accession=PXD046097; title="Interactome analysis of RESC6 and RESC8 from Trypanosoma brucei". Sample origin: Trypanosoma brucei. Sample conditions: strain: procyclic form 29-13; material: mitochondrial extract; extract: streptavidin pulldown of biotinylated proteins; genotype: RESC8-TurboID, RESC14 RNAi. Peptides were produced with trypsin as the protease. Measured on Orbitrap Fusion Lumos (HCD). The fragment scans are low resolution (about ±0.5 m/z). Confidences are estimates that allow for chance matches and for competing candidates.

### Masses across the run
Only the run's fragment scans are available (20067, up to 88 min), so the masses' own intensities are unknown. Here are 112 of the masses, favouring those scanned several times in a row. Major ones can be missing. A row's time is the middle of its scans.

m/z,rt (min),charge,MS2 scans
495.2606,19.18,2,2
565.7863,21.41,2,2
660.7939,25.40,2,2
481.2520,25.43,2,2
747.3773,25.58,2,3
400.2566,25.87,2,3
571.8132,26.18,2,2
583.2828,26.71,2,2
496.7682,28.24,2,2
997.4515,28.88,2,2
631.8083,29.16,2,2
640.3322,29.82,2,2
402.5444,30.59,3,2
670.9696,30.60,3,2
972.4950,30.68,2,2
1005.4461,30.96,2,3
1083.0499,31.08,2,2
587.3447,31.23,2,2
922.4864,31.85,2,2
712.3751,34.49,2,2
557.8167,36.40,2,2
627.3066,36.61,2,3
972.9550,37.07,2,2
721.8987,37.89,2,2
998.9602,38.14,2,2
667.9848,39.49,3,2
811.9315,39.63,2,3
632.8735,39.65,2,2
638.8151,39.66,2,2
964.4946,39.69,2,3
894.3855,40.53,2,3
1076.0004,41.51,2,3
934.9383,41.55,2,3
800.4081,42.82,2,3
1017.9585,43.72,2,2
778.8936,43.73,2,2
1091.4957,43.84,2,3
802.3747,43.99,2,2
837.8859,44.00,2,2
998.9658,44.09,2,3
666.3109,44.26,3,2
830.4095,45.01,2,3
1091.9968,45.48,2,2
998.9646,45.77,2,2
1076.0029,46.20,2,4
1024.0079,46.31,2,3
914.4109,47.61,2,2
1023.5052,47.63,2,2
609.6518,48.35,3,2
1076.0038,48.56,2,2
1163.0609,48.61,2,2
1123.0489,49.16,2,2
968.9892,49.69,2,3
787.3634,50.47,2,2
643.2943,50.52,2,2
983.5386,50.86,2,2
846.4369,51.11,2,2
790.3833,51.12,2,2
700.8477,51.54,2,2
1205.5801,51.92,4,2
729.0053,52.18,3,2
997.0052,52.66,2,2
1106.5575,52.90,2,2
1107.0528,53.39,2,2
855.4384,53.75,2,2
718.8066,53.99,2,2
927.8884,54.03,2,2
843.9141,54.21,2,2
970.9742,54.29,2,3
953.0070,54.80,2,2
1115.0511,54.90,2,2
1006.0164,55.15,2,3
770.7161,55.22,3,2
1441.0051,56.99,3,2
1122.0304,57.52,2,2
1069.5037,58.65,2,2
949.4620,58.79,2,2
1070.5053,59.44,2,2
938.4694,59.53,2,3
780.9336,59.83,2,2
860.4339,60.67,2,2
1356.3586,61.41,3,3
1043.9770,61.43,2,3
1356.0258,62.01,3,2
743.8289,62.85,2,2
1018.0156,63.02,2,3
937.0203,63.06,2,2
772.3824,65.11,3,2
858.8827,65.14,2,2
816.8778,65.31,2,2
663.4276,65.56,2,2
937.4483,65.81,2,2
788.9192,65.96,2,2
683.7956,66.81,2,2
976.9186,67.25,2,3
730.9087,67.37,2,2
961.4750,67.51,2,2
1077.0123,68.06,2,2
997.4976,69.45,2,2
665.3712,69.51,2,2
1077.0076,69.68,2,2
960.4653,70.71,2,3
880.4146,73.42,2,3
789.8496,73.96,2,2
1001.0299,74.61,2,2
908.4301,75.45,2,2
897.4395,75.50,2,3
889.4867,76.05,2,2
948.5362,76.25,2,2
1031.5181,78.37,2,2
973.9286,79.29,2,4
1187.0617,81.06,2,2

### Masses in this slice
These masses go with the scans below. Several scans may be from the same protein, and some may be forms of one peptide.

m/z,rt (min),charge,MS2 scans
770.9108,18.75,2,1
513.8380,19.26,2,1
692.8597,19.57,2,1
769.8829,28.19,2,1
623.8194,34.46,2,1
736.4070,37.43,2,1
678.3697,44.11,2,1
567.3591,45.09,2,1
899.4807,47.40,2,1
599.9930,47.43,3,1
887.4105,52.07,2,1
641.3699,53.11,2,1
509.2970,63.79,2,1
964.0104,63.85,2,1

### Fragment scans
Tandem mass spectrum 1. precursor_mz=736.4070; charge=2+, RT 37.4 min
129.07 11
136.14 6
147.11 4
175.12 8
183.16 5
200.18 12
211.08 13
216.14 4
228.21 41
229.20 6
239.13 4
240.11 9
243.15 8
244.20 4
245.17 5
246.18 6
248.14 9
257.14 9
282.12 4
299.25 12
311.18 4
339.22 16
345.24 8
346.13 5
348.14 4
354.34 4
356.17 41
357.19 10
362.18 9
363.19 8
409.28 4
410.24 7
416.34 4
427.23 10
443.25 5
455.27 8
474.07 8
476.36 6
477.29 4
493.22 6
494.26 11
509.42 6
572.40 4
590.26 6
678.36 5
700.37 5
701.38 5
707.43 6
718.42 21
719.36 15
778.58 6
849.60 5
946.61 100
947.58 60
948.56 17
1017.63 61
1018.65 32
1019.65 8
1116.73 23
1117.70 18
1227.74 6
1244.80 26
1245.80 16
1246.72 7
Labelled peaks:
- 136.14: imm(Y)
- 175.12: y1
- 200.18: a2
- 211.08: b2-NH3
- 228.21: b2
- 339.22: b3-NH3
- 345.24: y3
- 356.17: b3
- 357.19: b3 M+1
- 416.34: y4
- 455.27: b4
- 474.07: y9 2+
- 707.43: y6
- 778.58: y7
- 849.60: y8
- 946.61: y9
- 947.58: y9 M+1
- 1017.63: y10
- 1018.65: y10 M+1
- 1116.73: y11
- 1117.70: y11 M+1
- 1227.74: y12-NH3
- 1244.80: y12
- 1245.80: y12 M+1
Peptide candidates:
1. VQQVAPAAYQAGLR (99%)

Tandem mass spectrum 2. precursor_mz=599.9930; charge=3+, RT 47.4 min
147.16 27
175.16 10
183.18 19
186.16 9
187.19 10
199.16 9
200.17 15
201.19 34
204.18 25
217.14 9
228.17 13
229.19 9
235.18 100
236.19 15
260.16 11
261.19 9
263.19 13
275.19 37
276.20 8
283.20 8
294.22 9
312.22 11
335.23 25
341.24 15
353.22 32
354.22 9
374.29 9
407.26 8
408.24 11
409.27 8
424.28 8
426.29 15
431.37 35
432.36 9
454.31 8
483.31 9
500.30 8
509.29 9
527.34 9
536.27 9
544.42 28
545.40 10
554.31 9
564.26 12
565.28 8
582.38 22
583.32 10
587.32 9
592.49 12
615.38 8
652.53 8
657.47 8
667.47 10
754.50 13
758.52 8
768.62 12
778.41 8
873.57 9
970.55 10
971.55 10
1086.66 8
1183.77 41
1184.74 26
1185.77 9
Labelled peaks:
- 147.16: y1
- 186.16: y2-H2O
- 187.19: y2-NH3
- 204.18: y2
- 235.18: a2
- 263.19: b2
- 275.19: y3
- 374.29: y4
- 431.37: y5
- 432.36: y5 M+1
- 454.31: b9-H2O 2+
- 527.34: y6-NH3
- 544.42: y6
- 545.40: y6 M+1
- 587.32: a5
- 592.49: y13 2+
- 615.38: b5
- 657.47: y7
- 758.52: y8
- 768.62: y16 2+
- 873.57: y9
- 1086.66: y12
- 1183.77: y13
- 1184.74: y13 M+1
Peptide candidates:
1. YVSQHPGGVDTLLGVAGK (99%)

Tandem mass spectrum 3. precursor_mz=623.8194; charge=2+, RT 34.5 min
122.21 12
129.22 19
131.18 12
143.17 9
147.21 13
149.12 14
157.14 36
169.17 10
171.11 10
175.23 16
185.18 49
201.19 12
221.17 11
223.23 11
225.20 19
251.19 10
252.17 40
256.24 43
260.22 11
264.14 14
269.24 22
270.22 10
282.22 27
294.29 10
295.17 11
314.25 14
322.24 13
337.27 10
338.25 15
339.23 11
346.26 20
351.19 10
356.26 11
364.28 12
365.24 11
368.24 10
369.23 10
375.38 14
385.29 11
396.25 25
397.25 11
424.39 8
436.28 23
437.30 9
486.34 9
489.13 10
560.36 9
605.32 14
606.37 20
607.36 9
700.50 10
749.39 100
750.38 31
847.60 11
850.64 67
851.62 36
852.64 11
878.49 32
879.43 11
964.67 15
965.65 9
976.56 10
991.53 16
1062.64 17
Labelled peaks:
- 157.14: a2 or y1-H2O
- 175.23: y1
- 185.18: b2
- 256.24: b3
- 369.23: b4
- 375.38: y7 2+
- 436.28: y4
- 437.30: y4 M+1
- 749.39: y7
- 750.38: y7 M+1
- 878.49: y8
- 879.43: y8 M+1
- 991.53: y9
- 1062.64: y10
Peptide candidates:
1. ALALEPTDSSSR (99%)

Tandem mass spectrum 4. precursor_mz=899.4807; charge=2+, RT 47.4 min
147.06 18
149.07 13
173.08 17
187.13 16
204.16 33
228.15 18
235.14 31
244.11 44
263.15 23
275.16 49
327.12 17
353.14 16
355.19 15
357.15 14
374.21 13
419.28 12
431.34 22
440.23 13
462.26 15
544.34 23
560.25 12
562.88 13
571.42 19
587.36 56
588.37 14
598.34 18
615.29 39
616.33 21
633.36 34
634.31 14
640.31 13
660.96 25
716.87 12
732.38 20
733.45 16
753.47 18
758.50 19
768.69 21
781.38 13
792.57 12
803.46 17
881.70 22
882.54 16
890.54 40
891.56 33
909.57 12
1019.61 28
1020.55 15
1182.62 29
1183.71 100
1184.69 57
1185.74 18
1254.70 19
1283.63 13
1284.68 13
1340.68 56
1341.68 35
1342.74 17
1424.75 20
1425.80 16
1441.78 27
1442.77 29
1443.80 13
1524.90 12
The same neutral mass as scan 2, at another charge and at about the same time. Recurring here: scan 2's y2, y3, y4, y5, y6, y8, y13 and y16 2+.
Labelled peaks:
- 147.06: y1
- 187.13: y2-NH3
- 204.16: y2
- 235.14: a2
- 263.15: b2
- 275.16: y3
- 374.21: y4
- 431.34: y5
- 544.34: y6
- 571.42: b11 2+
- 587.36: a5
- 598.34: b5-NH3
- 615.29: b5
- 616.33: b5 M+1
- 660.96: y14 2+
- 758.50: y8
- 768.69: y16 2+
- 890.54: p-H2O 2+
- 1183.71: y13
- 1184.69: y13 M+1
- 1254.70: b12
- 1424.75: b14
- 1425.80: b14 M+1
Peptide candidates:
1. YVSQHPGGVDTLLGVAGK (99%)

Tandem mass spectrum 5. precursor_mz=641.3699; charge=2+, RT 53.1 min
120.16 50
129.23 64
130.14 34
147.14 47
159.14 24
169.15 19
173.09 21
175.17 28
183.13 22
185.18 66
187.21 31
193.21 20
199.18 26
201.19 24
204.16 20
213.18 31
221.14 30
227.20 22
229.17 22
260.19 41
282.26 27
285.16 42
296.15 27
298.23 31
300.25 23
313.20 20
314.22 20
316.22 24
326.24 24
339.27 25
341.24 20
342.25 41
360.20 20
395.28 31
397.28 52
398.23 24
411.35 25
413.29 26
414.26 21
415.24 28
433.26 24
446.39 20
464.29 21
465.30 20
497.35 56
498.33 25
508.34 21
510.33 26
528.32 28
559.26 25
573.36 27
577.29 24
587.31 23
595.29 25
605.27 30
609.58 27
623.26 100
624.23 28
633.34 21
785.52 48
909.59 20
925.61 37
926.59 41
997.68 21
Labelled peaks:
- 129.23: y1-H2O
- 147.14: y1
- 260.19: y2
- 285.16: b2
- 398.23: b3
- 497.35: b4
- 498.33: b4 M+1
- 573.36: y5
- 785.52: y7
- 909.59: b8
- 997.68: y9
Peptide candidates:
1. HM(+15.99)LVPDLSILK (99%)

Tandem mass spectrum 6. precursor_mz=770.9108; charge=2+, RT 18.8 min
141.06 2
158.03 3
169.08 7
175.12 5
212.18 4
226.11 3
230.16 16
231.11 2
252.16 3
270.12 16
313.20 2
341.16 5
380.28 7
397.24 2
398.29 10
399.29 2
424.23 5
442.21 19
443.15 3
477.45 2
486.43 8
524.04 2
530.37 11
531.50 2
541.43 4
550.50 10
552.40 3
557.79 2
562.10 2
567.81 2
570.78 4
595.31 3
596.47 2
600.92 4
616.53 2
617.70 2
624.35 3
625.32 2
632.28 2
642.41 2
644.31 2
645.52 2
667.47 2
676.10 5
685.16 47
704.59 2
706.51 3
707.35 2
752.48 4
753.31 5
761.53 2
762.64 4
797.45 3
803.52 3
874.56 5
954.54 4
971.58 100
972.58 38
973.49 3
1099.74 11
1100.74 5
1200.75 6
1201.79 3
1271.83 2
Labelled peaks:
- 158.03: y1-NH3
- 175.12: y1
- 252.16: b3-H2O
- 270.12: b3
- 313.20: a4
- 341.16: b4
- 424.23: b5-H2O
- 442.21: b5
- 443.15: b5 M+1
- 486.43: y9 2+
- 530.37: y4
- 531.50: y4 M+1
- 550.50: y10 2+
- 552.40: b6-H2O
- 600.92: y11 2+
- 645.52: y5
- 667.47: b7
- 685.16: y13 2+
- 797.45: a9
- 803.52: y7
- 874.56: y8
- 954.54: y9-NH3
- 971.58: y9
- 972.58: y9 M+1
- 1099.74: y10
- 1100.74: y10 M+1
- 1200.75: y11
- 1201.79: y11 M+1
Peptide candidates:
1. GDPATKPASADVQKR (99%)

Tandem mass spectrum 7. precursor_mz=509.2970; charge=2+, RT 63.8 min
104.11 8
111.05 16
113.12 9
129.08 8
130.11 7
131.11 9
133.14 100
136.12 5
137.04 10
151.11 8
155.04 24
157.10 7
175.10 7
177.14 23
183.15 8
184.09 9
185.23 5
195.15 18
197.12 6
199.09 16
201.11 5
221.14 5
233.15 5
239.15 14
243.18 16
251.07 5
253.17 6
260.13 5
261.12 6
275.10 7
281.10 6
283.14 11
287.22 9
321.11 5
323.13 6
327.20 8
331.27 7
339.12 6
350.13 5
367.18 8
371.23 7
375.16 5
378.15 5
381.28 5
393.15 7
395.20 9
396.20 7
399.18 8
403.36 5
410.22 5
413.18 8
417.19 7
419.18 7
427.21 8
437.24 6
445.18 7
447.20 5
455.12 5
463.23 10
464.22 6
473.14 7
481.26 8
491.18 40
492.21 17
Labelled peaks: -
Peptide candidates: unknown

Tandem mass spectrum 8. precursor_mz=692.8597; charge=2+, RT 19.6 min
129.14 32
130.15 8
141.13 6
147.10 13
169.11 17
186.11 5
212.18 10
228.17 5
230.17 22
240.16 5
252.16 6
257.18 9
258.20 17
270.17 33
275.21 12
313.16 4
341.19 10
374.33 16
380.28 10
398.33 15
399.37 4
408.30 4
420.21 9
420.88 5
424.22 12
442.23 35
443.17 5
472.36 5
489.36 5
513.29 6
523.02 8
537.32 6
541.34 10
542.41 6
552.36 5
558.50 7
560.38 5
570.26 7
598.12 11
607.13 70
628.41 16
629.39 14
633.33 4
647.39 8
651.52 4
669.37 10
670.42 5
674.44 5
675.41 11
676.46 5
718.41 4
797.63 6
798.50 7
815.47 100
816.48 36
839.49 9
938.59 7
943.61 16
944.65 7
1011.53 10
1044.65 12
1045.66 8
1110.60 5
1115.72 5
Compared with scan 6, the neutral mass is about 156.10 Da lighter. Shared peaks include scan 6's b3, b4 and b5. Moved by the same mass: that scan's y4 to 374.33 (y3 here), y5 to 489.36 (y4 here), y7 to 647.39 (y6 here), y8 to 718.41 (y7 here), y9 to 815.47 (y8 here).
Labelled peaks:
- 129.14: y1-H2O
- 147.10: y1
- 252.16: b3-H2O
- 257.18: y2-H2O
- 258.20: y2-NH3
- 270.17: b3
- 275.21: y2
- 313.16: a4
- 341.19: b4
- 374.33: y3
- 408.30: y8 2+
- 424.22: b5-H2O
- 442.23: b5
- 443.17: b5 M+1
- 489.36: y4
- 523.02: y10 2+
- 552.36: b6-H2O
- 558.50: y11 2+
- 560.38: y5
- 570.26: b6
- 598.12: y12-H2O 2+
- 607.13: y12 2+
- 647.39: y6
- 718.41: y7
- 798.50: y8-NH3
- 815.47: y8
- 816.48: y8 M+1
- 943.61: y9
- 944.65: y9 M+1
- 1011.53: b11
- 1044.65: y10
- 1045.66: y10 M+1
- 1110.60: b12
- 1115.72: y11
Peptide candidates:
1. GDPATKPASADVQK (99%)

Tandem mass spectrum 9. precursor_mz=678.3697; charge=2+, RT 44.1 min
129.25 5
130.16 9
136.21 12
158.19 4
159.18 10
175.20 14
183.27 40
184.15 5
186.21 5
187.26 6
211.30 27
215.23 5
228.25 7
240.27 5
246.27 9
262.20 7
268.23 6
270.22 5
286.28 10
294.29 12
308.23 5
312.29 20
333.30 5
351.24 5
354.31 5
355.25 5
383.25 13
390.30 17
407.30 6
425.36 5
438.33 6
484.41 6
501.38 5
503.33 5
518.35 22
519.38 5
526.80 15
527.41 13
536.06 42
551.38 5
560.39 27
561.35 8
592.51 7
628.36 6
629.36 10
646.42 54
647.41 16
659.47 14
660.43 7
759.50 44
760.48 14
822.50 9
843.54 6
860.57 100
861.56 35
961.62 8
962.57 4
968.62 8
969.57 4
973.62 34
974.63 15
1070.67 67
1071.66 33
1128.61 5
Labelled peaks:
- 158.19: y1-NH3
- 175.20: y1
- 262.20: y2
- 268.23: b3-H2O
- 286.28: b3
- 333.30: y3
- 383.25: b4
- 390.30: y4
- 501.38: y5-NH3
- 518.35: y5
- 519.38: y5 M+1
- 536.06: y10 2+
- 592.51: y11 2+
- 628.36: y6-H2O
- 629.36: y6-NH3
- 646.42: y6
- 647.41: y6 M+1
- 759.50: y7
- 760.48: y7 M+1
- 843.54: y8-NH3
- 860.57: y8
- 861.56: y8 M+1
- 973.62: y9
- 974.63: y9 M+1
- 1070.67: y10
- 1071.66: y10 M+1
Peptide candidates:
1. GDLPLTIQQGASR (99%)

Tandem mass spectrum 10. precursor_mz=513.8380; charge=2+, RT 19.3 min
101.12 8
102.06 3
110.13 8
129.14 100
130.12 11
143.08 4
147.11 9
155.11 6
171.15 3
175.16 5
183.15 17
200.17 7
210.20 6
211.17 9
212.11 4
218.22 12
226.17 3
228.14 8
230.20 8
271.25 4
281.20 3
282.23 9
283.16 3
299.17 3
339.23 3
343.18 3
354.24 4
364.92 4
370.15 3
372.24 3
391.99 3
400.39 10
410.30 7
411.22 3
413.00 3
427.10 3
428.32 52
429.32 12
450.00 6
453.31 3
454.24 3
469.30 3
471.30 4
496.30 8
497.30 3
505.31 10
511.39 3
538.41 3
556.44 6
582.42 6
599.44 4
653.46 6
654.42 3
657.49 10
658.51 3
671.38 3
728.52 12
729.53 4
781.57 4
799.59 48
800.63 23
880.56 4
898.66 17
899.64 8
Labelled peaks:
- 101.12: a1
- 129.14: y1-H2O
- 147.11: y1
- 210.20: b2-H2O
- 211.17: b2-NH3
- 218.22: y2
- 228.14: b2
- 271.25: a3
- 281.20: b3-H2O
- 282.23: b3-NH3
- 299.17: b3
- 400.39: y8 2+
- 410.30: y4-H2O
- 428.32: y4
- 429.32: y4 M+1
- 453.31: b5-H2O
- 471.30: b5
- 538.41: y5-H2O
- 556.44: y5
- 582.42: b6-NH3
- 599.44: b6
- 657.49: y6
- 658.51: y6 M+1
- 728.52: y7
- 729.53: y7 M+1
- 799.59: y8
- 800.63: y8 M+1
- 898.66: y9
- 899.64: y9 M+1
Peptide candidates:
1. KVAATKPLAK (99%)

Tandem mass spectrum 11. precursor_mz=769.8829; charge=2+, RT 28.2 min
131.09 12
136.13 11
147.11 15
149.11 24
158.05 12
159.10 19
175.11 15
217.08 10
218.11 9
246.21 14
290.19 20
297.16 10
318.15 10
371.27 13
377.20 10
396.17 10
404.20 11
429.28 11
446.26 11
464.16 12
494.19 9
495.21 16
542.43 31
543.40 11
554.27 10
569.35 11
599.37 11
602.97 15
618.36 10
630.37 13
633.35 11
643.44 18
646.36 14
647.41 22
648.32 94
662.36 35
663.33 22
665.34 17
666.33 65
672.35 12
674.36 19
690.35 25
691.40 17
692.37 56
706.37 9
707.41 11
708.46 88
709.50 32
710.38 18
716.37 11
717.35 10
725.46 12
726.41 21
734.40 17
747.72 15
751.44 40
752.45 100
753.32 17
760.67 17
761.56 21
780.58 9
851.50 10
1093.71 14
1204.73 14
Labelled peaks:
- 147.11: y1
- 246.21: y2
- 290.19: a2
- 318.15: b2
- 429.28: b3-NH3
- 446.26: b3
- 542.43: y5
- 543.40: y5 M+1
- 599.37: b5-H2O
- 643.44: y6
- 780.58: y7
- 851.50: y8
- 1093.71: y11
Peptide candidates:
1. WMQGNAAHTPAQVK (99%)

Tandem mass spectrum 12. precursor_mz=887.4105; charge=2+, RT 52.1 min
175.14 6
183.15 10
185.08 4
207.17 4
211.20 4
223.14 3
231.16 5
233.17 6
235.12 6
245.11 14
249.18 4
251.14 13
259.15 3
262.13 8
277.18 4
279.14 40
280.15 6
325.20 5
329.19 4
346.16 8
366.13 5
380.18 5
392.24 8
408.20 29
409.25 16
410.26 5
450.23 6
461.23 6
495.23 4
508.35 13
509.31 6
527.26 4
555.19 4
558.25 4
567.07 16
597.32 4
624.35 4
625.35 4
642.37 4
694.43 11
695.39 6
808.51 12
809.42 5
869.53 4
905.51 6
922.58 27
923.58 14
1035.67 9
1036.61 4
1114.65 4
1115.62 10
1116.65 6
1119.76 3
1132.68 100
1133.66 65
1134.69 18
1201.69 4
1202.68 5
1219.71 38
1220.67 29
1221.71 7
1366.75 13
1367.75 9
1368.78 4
Labelled peaks:
- 175.14: y1
- 245.11: y2-NH3
- 251.14: a2
- 279.14: b2
- 380.18: a3
- 392.24: y3-NH3
- 408.20: b3
- 409.25: y3
- 410.26: y3 M+1
- 508.35: y4
- 527.26: a4
- 555.19: b4
- 567.07: y10 2+
- 624.35: b5-H2O
- 642.37: b5
- 694.43: y6
- 695.39: y6 M+1
- 808.51: y7
- 809.42: y7 M+1
- 905.51: y8-NH3
- 922.58: y8
- 923.58: y8 M+1
- 1035.67: y9
- 1036.61: y9 M+1
- 1114.65: y10-H2O
- 1115.62: y10-NH3
- 1116.65: y10-NH3 M+1
- 1132.68: y10
- 1133.66: y10 M+1
- 1201.69: y11-H2O
- 1202.68: y11-NH3
- 1219.71: y11
- 1220.67: y11 M+1
- 1366.75: y12
- 1367.75: y12 M+1
Peptide candidates:
1. YDEFSPINNGEVFSR (99%)

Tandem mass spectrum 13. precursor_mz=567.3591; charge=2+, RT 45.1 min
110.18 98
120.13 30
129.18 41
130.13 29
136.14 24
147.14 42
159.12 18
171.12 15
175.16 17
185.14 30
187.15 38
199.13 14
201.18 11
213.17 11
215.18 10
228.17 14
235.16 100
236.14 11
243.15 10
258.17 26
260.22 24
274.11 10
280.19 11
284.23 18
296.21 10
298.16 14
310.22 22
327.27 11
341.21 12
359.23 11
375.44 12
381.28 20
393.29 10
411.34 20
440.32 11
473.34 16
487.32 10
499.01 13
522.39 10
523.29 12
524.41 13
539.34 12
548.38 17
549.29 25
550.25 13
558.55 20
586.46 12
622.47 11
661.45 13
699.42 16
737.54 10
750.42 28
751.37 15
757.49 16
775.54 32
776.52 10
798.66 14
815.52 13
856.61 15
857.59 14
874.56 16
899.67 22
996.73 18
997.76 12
Labelled peaks:
- 129.18: y1-H2O
- 147.14: y1
- 235.16: b2
- 260.22: y2
- 359.23: y3
- 473.34: y4
- 499.01: y9 2+
- 548.38: b5
- 558.55: p-H2O 2+
- 586.46: y5
- 661.45: b6
- 699.42: y6
- 757.49: b7-H2O
- 775.54: b7
- 776.52: b7 M+1
- 798.66: y7
- 856.61: b8-H2O
- 874.56: b8
- 899.67: y8
- 996.73: y9
- 997.76: y9 M+1
Peptide candidates:
1. HPTVIINVLK (99%)

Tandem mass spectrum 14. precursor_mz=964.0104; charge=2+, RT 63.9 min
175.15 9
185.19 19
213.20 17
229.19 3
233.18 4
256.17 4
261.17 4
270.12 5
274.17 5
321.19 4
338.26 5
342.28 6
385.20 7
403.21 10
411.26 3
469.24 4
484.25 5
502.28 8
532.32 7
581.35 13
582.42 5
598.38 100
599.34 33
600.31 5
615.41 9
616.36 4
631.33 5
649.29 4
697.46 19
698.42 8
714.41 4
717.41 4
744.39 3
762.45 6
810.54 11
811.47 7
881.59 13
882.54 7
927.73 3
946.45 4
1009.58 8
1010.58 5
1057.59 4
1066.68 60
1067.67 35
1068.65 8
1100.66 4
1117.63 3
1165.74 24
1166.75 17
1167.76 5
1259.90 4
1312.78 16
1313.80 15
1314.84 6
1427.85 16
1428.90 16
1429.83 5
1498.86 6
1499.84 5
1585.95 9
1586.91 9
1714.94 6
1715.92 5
Labelled peaks:
- 175.15: y1
- 185.19: a2
- 213.20: b2
- 321.19: y2-NH3
- 338.26: y2
- 342.28: b3
- 411.26: b4-H2O
- 484.25: y3-NH3
- 581.35: y4-NH3
- 582.42: y4-NH3 M+1
- 598.38: y4
- 599.34: y4 M+1
- 615.41: b6
- 616.36: b6 M+1
- 697.46: y5
- 698.42: y5 M+1
- 714.41: y12 2+
- 744.39: b7-H2O
- 762.45: b7
- 810.54: y6
- 811.47: y6 M+1
- 881.59: y7
- 882.54: y7 M+1
- 1009.58: y8
- 1010.58: y8 M+1
- 1066.68: y9
- 1067.67: y9 M+1
- 1100.66: b11-NH3
- 1117.63: b11
- 1165.74: y10
- 1166.75: y10 M+1
- 1312.78: y11
- 1313.80: y11 M+1
- 1427.85: y12
- 1428.90: y12 M+1
- 1498.86: y13
- 1499.84: y13 M+1
- 1585.95: y14
- 1586.91: y14 M+1
- 1714.94: y15
- 1715.92: y15 M+1
Peptide candidates:
1. LVESADFVGQALVPYYR (99%)

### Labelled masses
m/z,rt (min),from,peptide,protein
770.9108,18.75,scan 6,GDPATKPASADVQKR,Uncharacterized protein (Q38E08)
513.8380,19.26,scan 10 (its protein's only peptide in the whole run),KVAATKPLAK,H1G76 (rests on one peptide)
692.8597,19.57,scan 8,GDPATKPASADVQK,Uncharacterized protein (Q38E08)
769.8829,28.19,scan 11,WMQGNAAHTPAQVK,Uncharacterized protein (Q38DE6)
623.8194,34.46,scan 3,ALALEPTDSSSR,Uncharacterized protein (Q38E33)
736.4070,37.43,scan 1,VQQVAPAAYQAGLR,Uncharacterized protein (Q38E33)
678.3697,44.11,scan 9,GDLPLTIQQGASR,Uncharacterized protein (Q38E08)
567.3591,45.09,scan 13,HPTVIINVLK,Uncharacterized protein (Q38E08)
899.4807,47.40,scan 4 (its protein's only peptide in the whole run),YVSQHPGGVDTLLGVAGK,"Cytochrome b5, putative (Q382H2) (rests on one peptide)"
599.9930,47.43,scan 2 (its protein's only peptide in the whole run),YVSQHPGGVDTLLGVAGK,"Cytochrome b5, putative (Q382H2) (rests on one peptide)"
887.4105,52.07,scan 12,YDEFSPINNGEVFSR,Uncharacterized protein (Q38DE6)
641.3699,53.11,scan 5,HM(+15.99)LVPDLSILK,Uncharacterized protein (Q38E33)
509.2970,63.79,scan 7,unknown,-
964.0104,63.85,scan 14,LVESADFVGQALVPYYR,Uncharacterized protein (Q38E08)

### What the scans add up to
- Scans 1, 3 and 5: 3 peptides of Uncharacterized protein (Tb09.211.1220, Q38E33). These scans cover residues 97-108, 189-199 and 246-259 of its 355 residues.
- Scans 6, 8, 9, 13 and 14: 5 peptides of Uncharacterized protein (Tb09.211.1470, Q38E08). These scans cover residues 50-64, 136-148, 217-226 and 231-247 of its 312 residues.
- Scans 11 and 12: 2 peptides of Uncharacterized protein (Tb09.211.3630, Q38DE6). These scans cover residues 149-162 and 183-197 of its 271 residues.